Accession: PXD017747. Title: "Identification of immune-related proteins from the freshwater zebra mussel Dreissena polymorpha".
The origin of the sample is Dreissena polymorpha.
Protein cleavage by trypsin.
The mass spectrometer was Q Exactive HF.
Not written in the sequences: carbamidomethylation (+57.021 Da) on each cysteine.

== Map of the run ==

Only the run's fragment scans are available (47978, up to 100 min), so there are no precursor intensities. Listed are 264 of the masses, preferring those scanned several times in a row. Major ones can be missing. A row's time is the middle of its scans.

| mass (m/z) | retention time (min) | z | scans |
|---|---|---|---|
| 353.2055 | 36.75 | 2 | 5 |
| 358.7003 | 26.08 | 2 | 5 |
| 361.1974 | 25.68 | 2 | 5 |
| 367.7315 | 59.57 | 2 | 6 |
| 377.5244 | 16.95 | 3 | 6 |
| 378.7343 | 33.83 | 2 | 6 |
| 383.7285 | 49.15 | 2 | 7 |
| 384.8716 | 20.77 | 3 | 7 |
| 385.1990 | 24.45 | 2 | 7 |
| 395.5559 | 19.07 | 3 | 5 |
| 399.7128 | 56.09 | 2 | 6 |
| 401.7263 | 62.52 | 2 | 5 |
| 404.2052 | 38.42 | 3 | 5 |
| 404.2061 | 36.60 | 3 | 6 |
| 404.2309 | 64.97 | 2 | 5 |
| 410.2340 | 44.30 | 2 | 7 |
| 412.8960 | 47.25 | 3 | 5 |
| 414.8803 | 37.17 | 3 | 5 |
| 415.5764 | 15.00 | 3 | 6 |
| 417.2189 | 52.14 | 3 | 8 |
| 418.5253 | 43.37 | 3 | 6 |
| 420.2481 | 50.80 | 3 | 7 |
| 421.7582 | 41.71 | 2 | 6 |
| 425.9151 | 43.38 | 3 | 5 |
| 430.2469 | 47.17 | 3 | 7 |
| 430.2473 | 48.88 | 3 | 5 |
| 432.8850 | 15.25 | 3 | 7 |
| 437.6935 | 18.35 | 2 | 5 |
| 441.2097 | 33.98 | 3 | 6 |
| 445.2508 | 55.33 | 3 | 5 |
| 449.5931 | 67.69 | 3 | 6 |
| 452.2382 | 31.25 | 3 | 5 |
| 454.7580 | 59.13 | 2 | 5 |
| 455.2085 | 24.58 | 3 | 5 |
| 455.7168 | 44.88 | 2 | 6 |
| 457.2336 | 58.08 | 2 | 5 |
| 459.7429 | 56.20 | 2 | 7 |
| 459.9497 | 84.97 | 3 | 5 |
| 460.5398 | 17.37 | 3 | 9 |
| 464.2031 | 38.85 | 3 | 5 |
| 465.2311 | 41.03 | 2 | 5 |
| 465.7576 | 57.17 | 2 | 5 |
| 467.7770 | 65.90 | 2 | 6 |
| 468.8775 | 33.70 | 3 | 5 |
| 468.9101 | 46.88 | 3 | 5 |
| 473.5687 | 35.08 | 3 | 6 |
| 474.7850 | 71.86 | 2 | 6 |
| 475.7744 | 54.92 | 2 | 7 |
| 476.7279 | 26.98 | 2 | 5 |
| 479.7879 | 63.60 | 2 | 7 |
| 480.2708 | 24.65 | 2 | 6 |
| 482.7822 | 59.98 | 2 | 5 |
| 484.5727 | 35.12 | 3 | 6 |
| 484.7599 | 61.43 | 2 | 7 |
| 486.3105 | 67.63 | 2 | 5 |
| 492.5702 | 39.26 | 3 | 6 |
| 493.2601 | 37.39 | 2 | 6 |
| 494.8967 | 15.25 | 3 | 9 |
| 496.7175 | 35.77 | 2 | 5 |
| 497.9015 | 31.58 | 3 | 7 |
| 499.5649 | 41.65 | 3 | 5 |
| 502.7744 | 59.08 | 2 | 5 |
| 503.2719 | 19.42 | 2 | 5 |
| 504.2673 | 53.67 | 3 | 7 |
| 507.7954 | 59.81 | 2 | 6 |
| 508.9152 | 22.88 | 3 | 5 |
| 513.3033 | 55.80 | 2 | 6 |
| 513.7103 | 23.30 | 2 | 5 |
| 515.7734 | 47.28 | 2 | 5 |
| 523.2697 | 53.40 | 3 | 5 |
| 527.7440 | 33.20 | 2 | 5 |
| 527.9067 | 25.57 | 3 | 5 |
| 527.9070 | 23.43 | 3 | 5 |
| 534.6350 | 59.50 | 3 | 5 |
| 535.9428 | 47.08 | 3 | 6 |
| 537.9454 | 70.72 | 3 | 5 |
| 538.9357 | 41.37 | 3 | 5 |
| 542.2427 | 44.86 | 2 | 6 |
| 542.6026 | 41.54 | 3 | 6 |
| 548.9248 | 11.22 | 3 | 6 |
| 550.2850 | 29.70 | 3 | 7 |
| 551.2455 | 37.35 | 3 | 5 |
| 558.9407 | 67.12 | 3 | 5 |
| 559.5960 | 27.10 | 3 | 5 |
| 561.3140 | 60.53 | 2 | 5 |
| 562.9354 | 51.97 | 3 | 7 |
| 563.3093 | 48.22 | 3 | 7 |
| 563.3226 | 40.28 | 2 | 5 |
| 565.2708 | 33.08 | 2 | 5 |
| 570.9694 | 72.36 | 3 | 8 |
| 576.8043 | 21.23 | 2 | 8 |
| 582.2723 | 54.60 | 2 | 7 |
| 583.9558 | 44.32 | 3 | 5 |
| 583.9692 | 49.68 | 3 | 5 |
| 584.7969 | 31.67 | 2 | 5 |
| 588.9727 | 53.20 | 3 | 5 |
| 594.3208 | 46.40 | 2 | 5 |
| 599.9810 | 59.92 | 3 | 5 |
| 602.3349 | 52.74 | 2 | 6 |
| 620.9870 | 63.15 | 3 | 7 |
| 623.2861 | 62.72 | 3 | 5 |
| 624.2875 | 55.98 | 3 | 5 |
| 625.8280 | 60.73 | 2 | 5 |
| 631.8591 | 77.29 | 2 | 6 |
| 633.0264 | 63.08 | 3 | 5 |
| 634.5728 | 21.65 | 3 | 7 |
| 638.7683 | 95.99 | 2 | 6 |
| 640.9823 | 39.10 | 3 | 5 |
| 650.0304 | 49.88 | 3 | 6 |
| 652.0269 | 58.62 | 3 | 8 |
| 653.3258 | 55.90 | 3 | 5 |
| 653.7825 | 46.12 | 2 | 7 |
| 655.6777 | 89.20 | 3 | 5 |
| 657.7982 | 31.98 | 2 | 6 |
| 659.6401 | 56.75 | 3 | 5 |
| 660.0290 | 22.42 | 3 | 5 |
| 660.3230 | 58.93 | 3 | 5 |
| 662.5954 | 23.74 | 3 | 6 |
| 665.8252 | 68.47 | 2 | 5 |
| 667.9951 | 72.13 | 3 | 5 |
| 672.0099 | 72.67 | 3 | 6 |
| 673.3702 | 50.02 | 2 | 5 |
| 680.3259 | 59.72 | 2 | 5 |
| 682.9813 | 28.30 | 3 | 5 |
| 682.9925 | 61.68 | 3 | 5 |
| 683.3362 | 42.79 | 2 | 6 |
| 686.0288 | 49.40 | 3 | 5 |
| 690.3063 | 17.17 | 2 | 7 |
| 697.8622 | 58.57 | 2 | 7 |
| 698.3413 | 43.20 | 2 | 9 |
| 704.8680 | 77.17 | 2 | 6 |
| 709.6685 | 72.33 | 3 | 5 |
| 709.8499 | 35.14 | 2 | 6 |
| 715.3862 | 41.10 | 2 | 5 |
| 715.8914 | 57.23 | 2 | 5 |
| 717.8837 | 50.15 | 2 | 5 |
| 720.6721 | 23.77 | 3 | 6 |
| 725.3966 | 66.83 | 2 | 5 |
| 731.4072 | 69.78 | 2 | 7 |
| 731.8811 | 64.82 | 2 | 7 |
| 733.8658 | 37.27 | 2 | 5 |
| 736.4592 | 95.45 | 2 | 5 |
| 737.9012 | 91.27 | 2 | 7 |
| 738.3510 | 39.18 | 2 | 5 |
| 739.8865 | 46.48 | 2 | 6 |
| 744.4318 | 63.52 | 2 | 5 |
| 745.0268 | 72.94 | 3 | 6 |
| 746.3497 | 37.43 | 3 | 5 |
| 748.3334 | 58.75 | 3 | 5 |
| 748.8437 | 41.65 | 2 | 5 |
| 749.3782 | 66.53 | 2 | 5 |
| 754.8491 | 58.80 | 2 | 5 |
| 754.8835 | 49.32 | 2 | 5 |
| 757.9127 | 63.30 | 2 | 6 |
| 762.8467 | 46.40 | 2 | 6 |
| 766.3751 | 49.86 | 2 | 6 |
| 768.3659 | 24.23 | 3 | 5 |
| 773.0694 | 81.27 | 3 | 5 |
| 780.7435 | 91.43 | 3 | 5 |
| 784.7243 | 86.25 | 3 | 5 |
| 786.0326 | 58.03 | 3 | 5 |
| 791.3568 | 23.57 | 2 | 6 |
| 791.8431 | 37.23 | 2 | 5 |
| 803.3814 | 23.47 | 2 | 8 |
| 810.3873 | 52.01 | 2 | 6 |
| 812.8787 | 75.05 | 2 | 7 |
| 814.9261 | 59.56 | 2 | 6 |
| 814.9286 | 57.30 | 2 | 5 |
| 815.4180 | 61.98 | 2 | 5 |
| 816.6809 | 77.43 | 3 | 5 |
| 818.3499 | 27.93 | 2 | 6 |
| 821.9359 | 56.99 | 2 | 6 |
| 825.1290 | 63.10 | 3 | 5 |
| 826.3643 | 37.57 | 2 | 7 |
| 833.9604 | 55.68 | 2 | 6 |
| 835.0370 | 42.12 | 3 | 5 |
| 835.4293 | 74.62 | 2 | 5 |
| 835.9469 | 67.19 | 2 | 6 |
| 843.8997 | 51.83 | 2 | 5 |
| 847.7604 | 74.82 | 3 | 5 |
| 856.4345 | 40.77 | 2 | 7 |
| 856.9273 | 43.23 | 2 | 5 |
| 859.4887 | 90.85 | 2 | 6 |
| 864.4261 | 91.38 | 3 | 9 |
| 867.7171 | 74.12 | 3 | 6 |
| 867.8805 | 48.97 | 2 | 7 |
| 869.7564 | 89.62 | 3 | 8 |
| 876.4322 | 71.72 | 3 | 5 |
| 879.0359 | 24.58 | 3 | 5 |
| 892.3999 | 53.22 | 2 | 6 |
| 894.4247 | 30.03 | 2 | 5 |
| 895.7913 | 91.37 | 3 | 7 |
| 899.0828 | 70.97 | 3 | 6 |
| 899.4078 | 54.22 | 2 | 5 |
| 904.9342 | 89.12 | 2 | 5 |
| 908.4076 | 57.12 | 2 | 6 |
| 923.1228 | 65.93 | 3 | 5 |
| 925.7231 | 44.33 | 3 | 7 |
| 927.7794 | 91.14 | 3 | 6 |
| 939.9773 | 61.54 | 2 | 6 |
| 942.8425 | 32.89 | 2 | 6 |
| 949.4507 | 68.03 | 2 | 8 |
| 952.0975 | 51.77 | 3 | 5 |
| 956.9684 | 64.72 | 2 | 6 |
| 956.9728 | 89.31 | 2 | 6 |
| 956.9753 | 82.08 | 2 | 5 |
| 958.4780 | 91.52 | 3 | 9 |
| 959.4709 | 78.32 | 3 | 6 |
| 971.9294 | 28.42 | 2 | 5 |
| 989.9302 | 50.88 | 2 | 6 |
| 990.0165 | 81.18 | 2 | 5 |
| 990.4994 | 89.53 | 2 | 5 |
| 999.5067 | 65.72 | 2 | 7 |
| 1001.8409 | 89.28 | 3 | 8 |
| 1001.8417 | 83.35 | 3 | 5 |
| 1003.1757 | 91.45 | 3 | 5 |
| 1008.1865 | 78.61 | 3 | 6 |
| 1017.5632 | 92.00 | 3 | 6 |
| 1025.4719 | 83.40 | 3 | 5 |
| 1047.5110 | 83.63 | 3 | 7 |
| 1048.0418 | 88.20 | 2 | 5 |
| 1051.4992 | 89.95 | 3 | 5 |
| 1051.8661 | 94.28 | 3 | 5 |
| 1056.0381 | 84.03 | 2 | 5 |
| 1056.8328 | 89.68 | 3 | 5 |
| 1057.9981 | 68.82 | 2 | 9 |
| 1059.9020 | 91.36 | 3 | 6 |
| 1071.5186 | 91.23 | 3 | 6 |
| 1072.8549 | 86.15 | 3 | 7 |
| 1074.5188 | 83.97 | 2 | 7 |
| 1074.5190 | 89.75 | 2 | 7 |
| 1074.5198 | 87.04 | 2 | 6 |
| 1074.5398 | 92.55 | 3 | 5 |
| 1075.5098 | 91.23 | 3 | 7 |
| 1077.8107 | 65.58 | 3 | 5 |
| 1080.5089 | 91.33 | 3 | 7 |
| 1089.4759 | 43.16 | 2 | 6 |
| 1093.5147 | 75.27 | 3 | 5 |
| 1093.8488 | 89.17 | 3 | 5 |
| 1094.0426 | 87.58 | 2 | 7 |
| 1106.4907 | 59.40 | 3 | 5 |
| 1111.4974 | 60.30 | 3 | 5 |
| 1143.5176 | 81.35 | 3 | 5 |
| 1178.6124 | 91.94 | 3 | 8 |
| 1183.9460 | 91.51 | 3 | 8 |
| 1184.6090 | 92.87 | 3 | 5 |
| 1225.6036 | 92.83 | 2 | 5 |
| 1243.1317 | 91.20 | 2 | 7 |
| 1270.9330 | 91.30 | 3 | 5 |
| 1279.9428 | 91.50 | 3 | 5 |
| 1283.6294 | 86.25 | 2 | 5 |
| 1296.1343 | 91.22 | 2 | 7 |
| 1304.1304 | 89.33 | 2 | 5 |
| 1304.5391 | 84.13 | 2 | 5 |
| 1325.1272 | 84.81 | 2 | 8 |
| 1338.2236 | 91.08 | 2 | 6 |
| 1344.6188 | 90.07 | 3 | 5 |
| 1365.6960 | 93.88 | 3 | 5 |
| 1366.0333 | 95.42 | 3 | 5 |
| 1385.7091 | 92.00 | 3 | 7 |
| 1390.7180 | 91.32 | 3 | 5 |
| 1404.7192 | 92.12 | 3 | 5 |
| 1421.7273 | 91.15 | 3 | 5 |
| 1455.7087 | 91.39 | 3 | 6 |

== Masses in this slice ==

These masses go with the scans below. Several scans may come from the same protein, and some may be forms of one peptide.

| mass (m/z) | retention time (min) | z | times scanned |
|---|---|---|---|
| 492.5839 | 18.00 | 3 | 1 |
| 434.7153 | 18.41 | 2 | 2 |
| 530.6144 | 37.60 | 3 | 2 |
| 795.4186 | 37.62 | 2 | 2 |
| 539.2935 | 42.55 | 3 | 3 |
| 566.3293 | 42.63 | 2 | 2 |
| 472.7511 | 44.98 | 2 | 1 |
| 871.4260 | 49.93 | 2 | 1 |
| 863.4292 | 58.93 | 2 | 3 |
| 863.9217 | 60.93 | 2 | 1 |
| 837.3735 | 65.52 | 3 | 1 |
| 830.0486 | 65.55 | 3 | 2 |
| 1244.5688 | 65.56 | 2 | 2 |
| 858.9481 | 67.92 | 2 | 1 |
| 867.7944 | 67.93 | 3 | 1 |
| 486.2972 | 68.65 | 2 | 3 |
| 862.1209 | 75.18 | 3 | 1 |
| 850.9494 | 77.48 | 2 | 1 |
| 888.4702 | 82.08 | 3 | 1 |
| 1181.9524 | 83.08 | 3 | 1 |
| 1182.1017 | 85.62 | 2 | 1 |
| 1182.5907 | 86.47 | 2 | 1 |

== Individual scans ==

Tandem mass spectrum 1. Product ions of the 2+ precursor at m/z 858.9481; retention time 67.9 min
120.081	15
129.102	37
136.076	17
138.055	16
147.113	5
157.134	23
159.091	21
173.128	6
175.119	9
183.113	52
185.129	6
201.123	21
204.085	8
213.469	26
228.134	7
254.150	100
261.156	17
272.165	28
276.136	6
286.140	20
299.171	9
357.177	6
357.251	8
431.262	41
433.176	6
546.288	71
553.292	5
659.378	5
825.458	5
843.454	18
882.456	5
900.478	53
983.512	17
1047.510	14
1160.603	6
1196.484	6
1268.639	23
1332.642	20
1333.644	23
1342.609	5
Top hit: VTAIGDLM(ox)GPSIN(deam)GLNK
Certainty: very strong
Protein: Uncharacterized protein (DPMN_036568, A0A9D4M9N4)
Interpreted peaks: b3-H2O (254.150), y5 (546.288), y9 (900.478), b2-H2O (183.113), y4 (431.262), y1-H2O (129.102), b3 (272.165), y13 iso1 (1333.644), internal AI-CO (157.134), b13-H2O (1268.639), b2 (201.123), y13 (1332.642), internal IGD (286.140), y8 (843.454), y2 (261.156), y10-CH4SO (983.512), y10 (1047.510), internal LN (228.134), internal AI (185.129), internal GDLM(ox) (433.176), y11 (1160.603), a2 (173.128), internal AIGD (357.177), y9-H2O (882.456), y6 (659.378), y1 (147.113), y8-H2O (825.458)

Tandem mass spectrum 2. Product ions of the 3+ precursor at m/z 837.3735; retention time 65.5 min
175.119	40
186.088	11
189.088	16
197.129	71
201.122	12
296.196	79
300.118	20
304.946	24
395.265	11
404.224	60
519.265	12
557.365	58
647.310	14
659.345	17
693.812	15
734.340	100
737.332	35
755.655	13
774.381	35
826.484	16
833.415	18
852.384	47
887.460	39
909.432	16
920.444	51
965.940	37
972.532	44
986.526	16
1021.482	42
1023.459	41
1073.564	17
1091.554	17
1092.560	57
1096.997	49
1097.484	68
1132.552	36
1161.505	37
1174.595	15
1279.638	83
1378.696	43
Top hit: no confident match

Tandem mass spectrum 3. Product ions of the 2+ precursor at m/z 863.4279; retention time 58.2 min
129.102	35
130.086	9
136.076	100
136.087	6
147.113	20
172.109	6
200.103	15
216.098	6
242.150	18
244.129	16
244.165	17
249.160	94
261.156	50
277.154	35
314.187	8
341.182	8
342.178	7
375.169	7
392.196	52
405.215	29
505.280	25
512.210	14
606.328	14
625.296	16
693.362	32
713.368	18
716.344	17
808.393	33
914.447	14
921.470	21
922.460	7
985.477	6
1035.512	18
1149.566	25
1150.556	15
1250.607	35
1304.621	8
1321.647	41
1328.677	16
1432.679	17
Top hit: YLQATNNLDSTIMNK
Certainty: very strong
Protein: Uncharacterized protein (DPMN_036568, A0A9D4M9N4)
Interpreted peaks: immonium Y (136.076), a2 (249.160), y3 (392.196), y2 (261.156), y12 (1321.647), y1-H2O (129.102), b2 (277.154), y11 (1250.607), y7 (808.393), y6 (693.362), b3 (405.215), y10 (1149.566), y4 (505.280), y8 (921.470), y1 (147.113), y9 (1035.512), internal LQ (242.150), y13-H2O++ (716.344), y13-NH3 (1432.679), y2-NH3 (244.129), internal QA (200.103), y5 (606.328), y1-NH3 (130.086), y12-NH3 (1304.621), internal NNL (342.178), y3-NH3 (375.169), internal TN (216.098), internal QA-CO (172.109)

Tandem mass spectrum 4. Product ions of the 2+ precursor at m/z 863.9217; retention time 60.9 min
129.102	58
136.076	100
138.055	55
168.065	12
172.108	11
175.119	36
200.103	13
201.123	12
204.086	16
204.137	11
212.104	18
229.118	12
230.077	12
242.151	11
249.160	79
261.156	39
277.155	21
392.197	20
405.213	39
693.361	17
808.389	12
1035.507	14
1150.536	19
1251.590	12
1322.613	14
Against scan 3, the neutral mass is about 0.99 Da heavier. Shared peaks include scan 3's b2, b3, y2, y3, y6, y7 and y9. Shifted by that mass: scan 3's y10 to 1150.536, y11 to 1251.590, y12 to 1322.613.
Top hit: YLQATN(deam)NLDSTIMNK
Certainty: strong
Alternative assignments: YLQATNN(deam)LDSTIMNK (very weak)
Protein: Uncharacterized protein (DPMN_036568, A0A9D4M9N4)
Interpreted peaks for the leading candidate: immonium Y (136.076), a2 (249.160), y1-H2O (129.102), y2 (261.156), b3 (405.213), b2 (277.155), y3 (392.197), y10 (1150.536), y6 (693.361), y12 (1322.613), y9 (1035.507), internal QA (200.103), internal LD-CO (201.123), y11 (1251.590), internal N(deam)N (230.077), internal LD (229.118), y7 (808.389), internal LQ (242.151), internal QA-CO (172.108)

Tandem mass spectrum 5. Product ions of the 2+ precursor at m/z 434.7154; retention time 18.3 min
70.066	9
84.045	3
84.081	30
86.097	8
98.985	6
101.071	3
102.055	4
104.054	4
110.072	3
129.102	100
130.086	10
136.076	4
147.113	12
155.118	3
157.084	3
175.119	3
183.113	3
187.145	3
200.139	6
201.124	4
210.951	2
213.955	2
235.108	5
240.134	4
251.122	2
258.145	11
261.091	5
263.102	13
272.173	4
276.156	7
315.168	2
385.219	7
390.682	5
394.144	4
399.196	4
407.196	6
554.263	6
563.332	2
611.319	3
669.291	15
Top hit: AKDFMEK
Certainty: very strong
Protein: Uncharacterized protein (DPMN_036568, A0A9D4M9N4)
Interpreted peaks: y1-H2O (129.102), immonium K-NH3 (84.081), y5 (669.291), y1 (147.113), y2-H2O (258.145), y1-NH3 (130.086), y2 (276.156), y4 (554.263), y3 (407.196), b2 (200.139), y6-NH3++ (390.682), immonium E (102.055), internal DFM (394.144), y6++ (399.196), immonium M (104.054), b2-NH3 (183.113), immonium E-H2O (84.045), b3 (315.168)

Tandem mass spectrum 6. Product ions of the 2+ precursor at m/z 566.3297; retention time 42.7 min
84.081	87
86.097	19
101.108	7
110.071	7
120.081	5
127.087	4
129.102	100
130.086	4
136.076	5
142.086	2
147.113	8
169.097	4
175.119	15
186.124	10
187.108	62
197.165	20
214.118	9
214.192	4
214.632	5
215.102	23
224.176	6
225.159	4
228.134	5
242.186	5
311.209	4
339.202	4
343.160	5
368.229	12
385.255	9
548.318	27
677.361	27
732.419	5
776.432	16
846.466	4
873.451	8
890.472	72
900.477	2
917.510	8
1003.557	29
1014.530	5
Top hit: KINVEYPLR
Certainty: very strong
Protein: Uncharacterized protein (DPMN_036568, A0A9D4M9N4)
Interpreted peaks: immonium K-NH3 (84.081), y7 (890.472), y8 (1003.557), y5 (677.361), y4 (548.318), immonium L/I (86.097), y6 (776.432), y1 (175.119), y3-NH3 (368.229), internal NV-CO (186.124), y3 (385.255), internal NV (214.118), y7-NH3 (873.451), a1 (101.108), b2-H2O (224.176), internal NVE (343.160), b2 (242.186), internal IN (228.134), immonium Y (136.076), a2 (214.192), b3-NH3 (339.202), b2-NH3 (225.159)

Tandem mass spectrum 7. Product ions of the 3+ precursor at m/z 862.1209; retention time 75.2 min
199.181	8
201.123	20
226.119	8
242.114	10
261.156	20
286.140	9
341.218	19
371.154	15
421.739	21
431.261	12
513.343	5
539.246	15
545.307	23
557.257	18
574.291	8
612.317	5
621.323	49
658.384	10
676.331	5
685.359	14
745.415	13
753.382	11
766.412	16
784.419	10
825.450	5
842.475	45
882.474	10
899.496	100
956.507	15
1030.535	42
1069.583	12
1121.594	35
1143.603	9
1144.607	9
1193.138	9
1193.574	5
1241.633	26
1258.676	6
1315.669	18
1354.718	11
Top hit: TVPGSESVKVTAIGDLMGPSINGLNK
Certainty: strong
Protein: Uncharacterized protein (DPMN_036568, A0A9D4M9N4)
Interpreted peaks: y9 (899.496), y8 (842.475), y10 (1030.535), y12-NH3 (1241.633), y5 (545.307), y8++ (421.739), b2 (201.123), y2 (261.156), internal PGSESV (557.257), y13 (1315.669), internal PGSE (371.154), y7 (745.415), y4 (431.261), internal PGS (242.114), y9-NH3 (882.474), y6 (658.384), internal IGD (286.140), y8-NH3 (825.450)

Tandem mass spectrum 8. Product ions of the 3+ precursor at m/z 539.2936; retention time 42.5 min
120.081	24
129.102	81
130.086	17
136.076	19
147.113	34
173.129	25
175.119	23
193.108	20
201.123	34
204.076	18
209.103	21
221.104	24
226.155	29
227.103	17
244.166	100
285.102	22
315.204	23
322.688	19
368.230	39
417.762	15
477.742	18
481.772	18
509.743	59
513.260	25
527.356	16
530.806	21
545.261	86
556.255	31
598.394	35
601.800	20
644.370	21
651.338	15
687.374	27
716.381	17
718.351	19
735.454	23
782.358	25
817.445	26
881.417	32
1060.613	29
Top hit: HM(ox)ASLPEVHAIVAPK
Certainty: very strong
Protein: Uncharacterized protein (DPMN_036568, A0A9D4M9N4)
Interpreted peaks: y2 (244.166), b10++ (545.261), y1-H2O (129.102), b9++ (509.743), y7++ (368.230), y6 (598.394), y1 (147.113), internal SL (201.123), b8 (881.417), b5 (556.255), y2-H2O (226.155), y10 (1060.613), b7 (782.358), internal SL-CO (173.129), b2-CH4SO (221.104), y7 (735.454), y3 (315.204), b2 (285.102), y10++ (530.806), internal HA (209.103), b11++ (601.800), b7-CH4SO (718.351), internal PE (227.103), y1-NH3 (130.086), y5 (527.356), y8++ (417.762), b12++ (651.338)

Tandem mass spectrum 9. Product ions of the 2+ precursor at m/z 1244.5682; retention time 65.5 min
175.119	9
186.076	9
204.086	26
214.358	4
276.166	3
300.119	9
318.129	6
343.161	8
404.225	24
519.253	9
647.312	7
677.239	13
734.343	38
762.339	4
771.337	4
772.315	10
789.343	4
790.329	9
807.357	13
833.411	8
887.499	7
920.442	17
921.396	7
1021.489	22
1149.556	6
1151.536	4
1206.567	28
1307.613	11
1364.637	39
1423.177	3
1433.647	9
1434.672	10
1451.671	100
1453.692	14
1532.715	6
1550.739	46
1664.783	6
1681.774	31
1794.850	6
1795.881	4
Top hit: STEFDNLMVSGTGQTSVSQDQTR
Certainty: very strong
Protein: Uncharacterized protein (DPMN_036568, A0A9D4M9N4)
Interpreted peaks: y14 (1451.671), y15 (1550.739), y13 (1364.637), y6 (734.343), y16 (1681.774), y11 (1206.567), y3 (404.225), y9 (1021.489), y8 (920.442), b6-NH3 (677.239), b7 (807.357), y12 (1307.613), b7-NH3 (790.329), b3-H2O (300.119), y1 (175.119), y4 (519.253), internal DNL (343.161), y7 (833.411), y5 (647.312), y17 (1794.850), b3 (318.129), y10 (1149.556), y15-H2O (1532.715), b7-H2O (789.343), y2 (276.166)

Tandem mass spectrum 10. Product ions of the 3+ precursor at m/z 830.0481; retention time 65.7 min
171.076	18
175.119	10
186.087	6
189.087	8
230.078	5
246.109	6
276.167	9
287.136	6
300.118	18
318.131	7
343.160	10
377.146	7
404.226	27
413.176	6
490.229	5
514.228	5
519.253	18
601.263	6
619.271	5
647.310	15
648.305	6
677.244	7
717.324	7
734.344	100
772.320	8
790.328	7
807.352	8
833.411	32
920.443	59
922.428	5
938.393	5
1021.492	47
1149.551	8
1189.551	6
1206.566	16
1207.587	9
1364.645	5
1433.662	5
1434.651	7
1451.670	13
Same neutral mass as scan 9, at another charge and at about the same time. Shared peaks include that scan's y6, y7, y8, y9, y10, y11, y13 and y14.
Top hit: STEFDNLMVSGTGQTSVSQDQTR
Certainty: very strong
Protein: Uncharacterized protein (DPMN_036568, A0A9D4M9N4)
Interpreted peaks: y6 (734.344), y8 (920.443), y9 (1021.492), y7 (833.411), y3 (404.226), b2-H2O (171.076), y4 (519.253), b3-H2O (300.118), y11 (1206.566), y5 (647.310), y14 (1451.670), y1 (175.119), internal DNL (343.160), y2 (276.167), b7 (807.352), b2 (189.087), y10 (1149.551), y6-NH3 (717.324), b3 (318.131), internal FDN (377.146), b7-NH3 (790.328), b6-NH3 (677.244), y14-NH3 (1434.651), internal TGQ (287.136), internal SGT (246.109), internal GQ (186.087), y11-NH3 (1189.551), b8 (938.393), internal DN (230.078), y14-H2O (1433.662), y13 (1364.645), internal FDNL (490.229)

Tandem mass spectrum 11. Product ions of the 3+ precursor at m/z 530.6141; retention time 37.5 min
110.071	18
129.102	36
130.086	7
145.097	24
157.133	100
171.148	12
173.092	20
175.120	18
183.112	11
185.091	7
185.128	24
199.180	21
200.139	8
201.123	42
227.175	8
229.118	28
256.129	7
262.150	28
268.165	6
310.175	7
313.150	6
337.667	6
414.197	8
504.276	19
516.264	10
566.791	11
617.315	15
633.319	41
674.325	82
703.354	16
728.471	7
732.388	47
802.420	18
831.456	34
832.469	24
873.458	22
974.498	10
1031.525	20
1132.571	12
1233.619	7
Top hit: AITATTGTAKPWESR
Certainty: very strong
Protein: Uncharacterized protein (DPMN_036568, A0A9D4M9N4)
Interpreted peaks: a2 (157.133), y5 (674.325), y2 (262.150), b2 (185.128), internal TA-CO (145.097), y7 (873.458), y9 (1031.525), internal TA (173.092), y1 (175.120), y6 (802.420), y13++ (703.354), y11++ (617.315), y10 (1132.571), y10++ (566.791), y9++ (516.264), y8 (974.498), internal AK (200.139), y11 (1233.619), b3-H2O (268.165), y5++ (337.667)

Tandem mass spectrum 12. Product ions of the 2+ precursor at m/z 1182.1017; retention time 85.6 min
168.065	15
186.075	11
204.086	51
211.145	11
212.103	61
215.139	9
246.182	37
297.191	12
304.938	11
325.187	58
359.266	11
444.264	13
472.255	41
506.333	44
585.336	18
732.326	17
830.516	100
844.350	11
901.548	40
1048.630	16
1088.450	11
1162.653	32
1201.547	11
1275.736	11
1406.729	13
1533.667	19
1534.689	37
Top hit: LPTGCGEQNMLNFAPNIFIVK
Certainty: strong
Protein: Uncharacterized protein (DPMN_036568, A0A9D4M9N4)
Interpreted peaks: y7 (830.516), internal PN (212.103), internal PNI (325.187), y4 (506.333), internal PNIF (472.255), y8 (901.548), y2 (246.182), y10 (1162.653), b14 (1533.667), internal PNIFI (585.336), y9 (1048.630), y3 (359.266), b10 (1088.450), y11 (1275.736), b11 (1201.547), b2 (211.145)

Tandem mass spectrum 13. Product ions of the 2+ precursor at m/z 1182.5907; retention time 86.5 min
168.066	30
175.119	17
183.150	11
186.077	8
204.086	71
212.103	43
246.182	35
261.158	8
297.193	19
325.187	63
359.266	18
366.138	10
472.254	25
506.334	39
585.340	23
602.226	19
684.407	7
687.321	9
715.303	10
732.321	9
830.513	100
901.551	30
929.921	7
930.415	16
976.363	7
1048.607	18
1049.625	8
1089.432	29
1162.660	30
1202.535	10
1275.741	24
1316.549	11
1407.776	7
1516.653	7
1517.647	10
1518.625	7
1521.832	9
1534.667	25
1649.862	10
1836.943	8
Against scan 12, this peptide measures about 0.98 Da heavier. The peaks in common include scan 12's y2, y3, y4, y7, y8, y9, y10 and y11. Shifted by that mass: that scan's b10 to 1089.432, b14 to 1534.667.
Top hit: LPTGCGEQN(deam)MLNFAPNIFIVK
Certainty: moderate
Alternative assignments: LPTGCGEQ(deam)NMLNFAPNIFIVK (very weak)
Protein: Uncharacterized protein (DPMN_036568, A0A9D4M9N4)
Interpreted peaks for the leading candidate: y7 (830.513), internal PNI (325.187), internal PN (212.103), y4 (506.334), y2 (246.182), y10 (1162.660), y8 (901.551), b10 (1089.432), b14 (1534.667), internal PNIF (472.254), y11 (1275.741), internal PNIFI (585.340), internal PTGCGE (602.226), y3 (359.266), y9 (1048.607), b12 (1316.549), a2 (183.150), y14 (1649.862), b7 (715.303), b14-NH3 (1517.647), y13 (1521.832), internal IF (261.158), internal PNIFIV (684.407), b14-H2O (1516.653)

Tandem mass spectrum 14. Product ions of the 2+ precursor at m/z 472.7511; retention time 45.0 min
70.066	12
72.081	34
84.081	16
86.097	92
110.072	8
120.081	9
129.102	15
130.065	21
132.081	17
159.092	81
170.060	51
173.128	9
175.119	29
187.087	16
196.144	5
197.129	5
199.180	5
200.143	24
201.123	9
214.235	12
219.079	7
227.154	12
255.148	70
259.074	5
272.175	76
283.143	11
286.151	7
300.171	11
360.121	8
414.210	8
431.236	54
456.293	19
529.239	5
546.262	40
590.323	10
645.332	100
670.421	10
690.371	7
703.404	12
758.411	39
Top hit: WLVDQQR
Certainty: very strong
Protein: Uncharacterized protein (DPMN_036568, A0A9D4M9N4)
Interpreted peaks: y5 (645.332), immonium L/I (86.097), immonium W (159.092), a2 (272.175), y3 (431.236), y4 (546.262), y6 (758.411), immonium V (72.081), y1 (175.119), b2 (300.171), y3-NH3 (414.210), y2-NH3 (286.151), y4-NH3 (529.239)

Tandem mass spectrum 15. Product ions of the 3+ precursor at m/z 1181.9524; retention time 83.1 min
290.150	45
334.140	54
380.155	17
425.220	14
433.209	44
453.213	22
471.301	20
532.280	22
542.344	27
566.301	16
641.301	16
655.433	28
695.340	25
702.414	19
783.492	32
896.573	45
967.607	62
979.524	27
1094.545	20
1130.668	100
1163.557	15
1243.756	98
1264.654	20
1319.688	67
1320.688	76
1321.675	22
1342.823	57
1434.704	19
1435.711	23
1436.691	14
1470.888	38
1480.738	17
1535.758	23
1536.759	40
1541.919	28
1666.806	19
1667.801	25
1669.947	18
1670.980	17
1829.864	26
Top hit: AFAYLEGKVDGLTDTYEQ(deam)AQVLYALQLAARPK
Certainty: weak
Alternative assignments: AFAYLEGKVDGLTDTYEQAQVLYALQLAARPK at M+1 (very weak)
Protein: Uncharacterized protein (DPMN_036568, A0A9D4M9N4)
Interpreted peaks for the leading candidate: y10 (1130.668), y11 (1243.756), y9 (967.607), y12 (1342.823), y8 (896.573), b3 (290.150), y13 (1470.888), y7 (783.492), y6 (655.433), y14 (1541.919), b9 (979.524), y5 (542.344), b6 (695.340), b4 (453.213), y4 (471.301), b12 (1264.654), b10 (1094.545), y15 (1670.980), b14 (1480.738), b5 (566.301), a4 (425.220), b26-NH3++ (1436.691)

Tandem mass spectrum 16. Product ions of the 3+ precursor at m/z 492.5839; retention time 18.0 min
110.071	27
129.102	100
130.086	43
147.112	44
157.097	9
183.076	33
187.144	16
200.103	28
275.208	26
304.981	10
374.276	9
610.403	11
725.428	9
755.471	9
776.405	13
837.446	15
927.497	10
Top hit: AQTTM(ox)MADHVVKK
Certainty: moderate
Alternative assignments: AQTTMM(ox)ADHVVKK (very weak)
Protein: Uncharacterized protein (DPMN_036568, A0A9D4M9N4)
Interpreted peaks for the leading candidate: y1-H2O (129.102), y1 (147.112), y1-NH3 (130.086), b2-NH3 (183.076), b2 (200.103), immonium H (110.071), y2 (275.208), y5 (610.403), y8 (927.497), y3 (374.276), y6 (725.428)

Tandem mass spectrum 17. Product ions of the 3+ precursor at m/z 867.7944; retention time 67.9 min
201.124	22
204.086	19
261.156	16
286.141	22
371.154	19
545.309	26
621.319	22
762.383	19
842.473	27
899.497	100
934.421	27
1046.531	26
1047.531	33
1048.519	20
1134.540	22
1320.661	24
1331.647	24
Top hit: TVPGSESVKVTAIGDLM(ox)GPSINGLNK at M+1
Certainty: strong
Protein: Uncharacterized protein (DPMN_036568, A0A9D4M9N4)
Interpreted peaks: y9 (899.497), y10 iso1 (1047.531), y8 (842.473), y10 (1046.531), y5 (545.309), internal IGD (286.141), b2 (201.124), internal PGSE (371.154), y2 (261.156)

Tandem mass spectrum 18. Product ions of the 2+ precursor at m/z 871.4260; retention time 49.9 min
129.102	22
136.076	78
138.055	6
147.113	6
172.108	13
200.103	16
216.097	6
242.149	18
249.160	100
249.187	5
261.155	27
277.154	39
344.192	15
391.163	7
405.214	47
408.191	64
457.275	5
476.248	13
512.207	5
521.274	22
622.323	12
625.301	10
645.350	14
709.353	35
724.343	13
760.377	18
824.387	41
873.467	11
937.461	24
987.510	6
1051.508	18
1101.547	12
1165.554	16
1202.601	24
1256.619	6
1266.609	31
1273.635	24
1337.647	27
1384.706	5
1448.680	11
Against scan 3, this peptide measures about 16.00 Da heavier. The peaks in common include that scan's b2, b3, y1 and y2. Shifted by that mass: that scan's y3 to 408.191, y4 to 521.274, y5 to 622.323, y6 to 709.353, y7 to 824.387.
Top hit: YLQATNNLDSTIM(ox)NK
Certainty: very strong
Protein: Uncharacterized protein (DPMN_036568, A0A9D4M9N4)
Interpreted peaks: a2 (249.160), immonium Y (136.076), y3 (408.191), b3 (405.214), y7 (824.387), b2 (277.154), y6 (709.353), y11 (1266.609), y2 (261.155), y12 (1337.647), y12-CH4SO (1273.635), y11-CH4SO (1202.601), y8 (937.461), y1-H2O (129.102), y4 (521.274), internal LQ (242.149), y7-CH4SO (760.377), y9 (1051.508), internal QA (200.103), y10 (1165.554), y3-CH4SO (344.192), y13-H2O++ (724.343), internal QA-CO (172.108), b4 (476.248), y10-CH4SO (1101.547), y5 (622.323), y8-CH4SO (873.467), y13-NH3 (1448.680), y3-NH3 (391.163), y1 (147.113), internal TN (216.097), y9-CH4SO (987.510), y4-CH4SO (457.275)

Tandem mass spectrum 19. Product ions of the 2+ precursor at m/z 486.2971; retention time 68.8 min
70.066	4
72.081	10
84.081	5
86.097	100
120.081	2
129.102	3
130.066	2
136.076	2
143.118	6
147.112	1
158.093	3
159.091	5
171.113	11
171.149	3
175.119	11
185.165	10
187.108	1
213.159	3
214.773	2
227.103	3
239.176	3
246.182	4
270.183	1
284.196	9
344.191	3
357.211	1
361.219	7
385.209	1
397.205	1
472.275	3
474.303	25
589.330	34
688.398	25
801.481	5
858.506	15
Top hit: LGLVDISVR
Certainty: very strong
Protein: Uncharacterized protein (DPMN_036568, A0A9D4M9N4)
Interpreted peaks: immonium L/I (86.097), y5 (589.330), y6 (688.398), y4 (474.303), y8 (858.506), b2 (171.113), y1 (175.119), immonium V (72.081), internal LV-CO (185.165), b3 (284.196), y3 (361.219), a2 (143.118), y7 (801.481), y3-NH3 (344.191), y1-NH3 (158.093), internal LV (213.159), internal GLV (270.183), internal GLVD (385.209), internal SV (187.108)

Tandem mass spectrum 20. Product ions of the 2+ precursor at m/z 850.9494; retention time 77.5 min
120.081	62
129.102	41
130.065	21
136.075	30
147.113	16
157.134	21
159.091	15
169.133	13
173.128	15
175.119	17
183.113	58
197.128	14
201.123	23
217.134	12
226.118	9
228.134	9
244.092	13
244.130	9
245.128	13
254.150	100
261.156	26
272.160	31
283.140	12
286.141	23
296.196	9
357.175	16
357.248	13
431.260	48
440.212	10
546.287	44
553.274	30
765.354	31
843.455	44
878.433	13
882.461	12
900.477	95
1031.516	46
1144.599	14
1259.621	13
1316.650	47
Relative to scan 1, the neutral mass is about 16.00 Da lighter. Recurring here: that scan's b2, b3, y1, y2, y4, y5, y8 and y9. Shifted by that mass: scan 1's y10 to 1031.516, y11 to 1144.599, y13 to 1316.650.
Top hit: VTAIGDLMGPSIN(deam)GLNK
Certainty: very strong
Protein: Uncharacterized protein (DPMN_036568, A0A9D4M9N4)
Interpreted peaks: b3-H2O (254.150), y9 (900.477), b2-H2O (183.113), y4 (431.260), y13 (1316.650), y10 (1031.516), y5 (546.287), y8 (843.455), y1-H2O (129.102), b3 (272.160), y2 (261.156), internal IGD (286.141), b2 (201.123), internal AIGD (357.175), y1 (147.113), a2 (173.128), y11 (1144.599), y12 (1259.621), y9-H2O (882.461), internal LN (228.134), y2-NH3 (244.130)

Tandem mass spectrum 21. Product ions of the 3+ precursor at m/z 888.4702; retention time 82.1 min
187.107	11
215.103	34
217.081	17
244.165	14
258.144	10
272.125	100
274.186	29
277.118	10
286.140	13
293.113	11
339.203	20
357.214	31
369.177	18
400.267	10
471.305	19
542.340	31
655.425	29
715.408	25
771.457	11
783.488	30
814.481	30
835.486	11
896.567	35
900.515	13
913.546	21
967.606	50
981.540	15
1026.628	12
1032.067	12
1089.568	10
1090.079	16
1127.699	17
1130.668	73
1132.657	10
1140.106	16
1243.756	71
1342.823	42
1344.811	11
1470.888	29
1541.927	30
Top hit: VDGLTDTYEQAQVLYALQLAARPK
Certainty: very strong
Protein: Uncharacterized protein (DPMN_036568, A0A9D4M9N4)
Interpreted peaks: b3 (272.125), y10 (1130.668), y11 (1243.756), y9 (967.606), y12 (1342.823), y8 (896.567), b2 (215.103), y5 (542.340), y7 (783.488), y14 (1541.927), y13 (1470.888), y6 (655.425), y4 (471.305), internal TD (217.081), y20++ (1140.106), y17++ (981.540), y2 (244.165), internal DGL (286.140), y18++ (1032.067), y15++ (835.486), a2 (187.107), y14++ (771.457), internal YE (293.113), y3 (400.267), y19++ (1089.568)

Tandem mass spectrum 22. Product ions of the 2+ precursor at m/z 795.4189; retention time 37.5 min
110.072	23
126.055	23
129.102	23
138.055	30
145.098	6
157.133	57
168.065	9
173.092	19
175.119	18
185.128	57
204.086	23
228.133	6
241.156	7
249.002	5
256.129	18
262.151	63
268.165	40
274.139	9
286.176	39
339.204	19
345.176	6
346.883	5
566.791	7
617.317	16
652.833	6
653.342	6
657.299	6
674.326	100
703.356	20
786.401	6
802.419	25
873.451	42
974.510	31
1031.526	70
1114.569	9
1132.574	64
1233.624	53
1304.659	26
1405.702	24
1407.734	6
The same neutral mass as scan 11, at another charge and at about the same time. Shared peaks include scan 11's y7, y8, y9, y10, y10++, y11, y11++ and y13++.
Top hit: AITATTGTAKPWESR
Certainty: very strong
Protein: Uncharacterized protein (DPMN_036568, A0A9D4M9N4)
Interpreted peaks: y5 (674.326), y9 (1031.526), y10 (1132.574), y2 (262.151), a2 (157.133), b2 (185.128), y11 (1233.624), y7 (873.451), b3-H2O (268.165), b3 (286.176), y8 (974.510), y12 (1304.659), y6 (802.419), y13 (1405.702), y13++ (703.356), b4-H2O (339.204), internal TA (173.092), internal TAT-H2O (256.129), y1 (175.119), y11++ (617.317), internal TAT (274.139), y10-H2O (1114.569), y10++ (566.791), y12++ (652.833), internal TA-CO (145.098), y5-NH3 (657.299)

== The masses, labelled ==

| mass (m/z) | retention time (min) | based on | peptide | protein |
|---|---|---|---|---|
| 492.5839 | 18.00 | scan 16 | AQTTM(ox)MADHVVKK (site uncertain) | Uncharacterized protein (A0A9D4M9N4) |
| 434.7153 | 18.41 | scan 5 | AKDFMEK | Uncharacterized protein (A0A9D4M9N4) |
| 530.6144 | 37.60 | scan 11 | AITATTGTAKPWESR | Uncharacterized protein (A0A9D4M9N4) |
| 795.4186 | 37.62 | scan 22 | AITATTGTAKPWESR | Uncharacterized protein (A0A9D4M9N4) |
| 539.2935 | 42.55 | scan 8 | HM(ox)ASLPEVHAIVAPK | Uncharacterized protein (A0A9D4M9N4) |
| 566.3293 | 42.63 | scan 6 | KINVEYPLR | Uncharacterized protein (A0A9D4M9N4) |
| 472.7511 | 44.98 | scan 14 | WLVDQQR | Uncharacterized protein (A0A9D4M9N4) |
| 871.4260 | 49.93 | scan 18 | YLQATNNLDSTIM(ox)NK | Uncharacterized protein (A0A9D4M9N4) |
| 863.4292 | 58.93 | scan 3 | YLQATNNLDSTIMNK | Uncharacterized protein (A0A9D4M9N4) |
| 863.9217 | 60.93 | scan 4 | YLQATN(deam)NLDSTIMNK (site uncertain) | Uncharacterized protein (A0A9D4M9N4) |
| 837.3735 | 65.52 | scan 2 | unlabelled | - |
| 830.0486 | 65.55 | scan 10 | STEFDNLMVSGTGQTSVSQDQTR | Uncharacterized protein (A0A9D4M9N4) |
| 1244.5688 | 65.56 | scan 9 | STEFDNLMVSGTGQTSVSQDQTR | Uncharacterized protein (A0A9D4M9N4) |
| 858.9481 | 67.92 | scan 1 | VTAIGDLM(ox)GPSIN(deam)GLNK | Uncharacterized protein (A0A9D4M9N4) |
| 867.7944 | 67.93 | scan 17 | TVPGSESVKVTAIGDLM(ox)GPSINGLNK at M+1 | Uncharacterized protein (A0A9D4M9N4) |
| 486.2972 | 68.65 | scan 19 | LGLVDISVR | Uncharacterized protein (A0A9D4M9N4) |
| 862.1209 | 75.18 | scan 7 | TVPGSESVKVTAIGDLMGPSINGLNK | Uncharacterized protein (A0A9D4M9N4) |
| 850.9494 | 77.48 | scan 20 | VTAIGDLMGPSIN(deam)GLNK | Uncharacterized protein (A0A9D4M9N4) |
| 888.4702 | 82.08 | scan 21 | VDGLTDTYEQAQVLYALQLAARPK | Uncharacterized protein (A0A9D4M9N4) |
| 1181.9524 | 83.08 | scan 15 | AFAYLEGKVDGLTDTYEQ(deam)AQVLYALQLAARPK (uncertain) | Uncharacterized protein (A0A9D4M9N4) |
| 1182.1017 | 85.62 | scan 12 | LPTGCGEQNMLNFAPNIFIVK | Uncharacterized protein (A0A9D4M9N4) |
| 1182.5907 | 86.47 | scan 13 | LPTGCGEQN(deam)MLNFAPNIFIVK (site uncertain) | Uncharacterized protein (A0A9D4M9N4) |

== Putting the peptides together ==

- Scans 1, 3, 4, 5, 6, 7, 8, 9, 10, 11, 12, 13, 14, 15, 16, 17, 18, 19, 20, 21 and 22: 14 peptides of Uncharacterized protein (DPMN_036568, A0A9D4M9N4). These scans cover residues 37-51, 160-182, 203-224, 253-287, 291-333, 390-396, 451-482 and 506-520 of its 789 residues.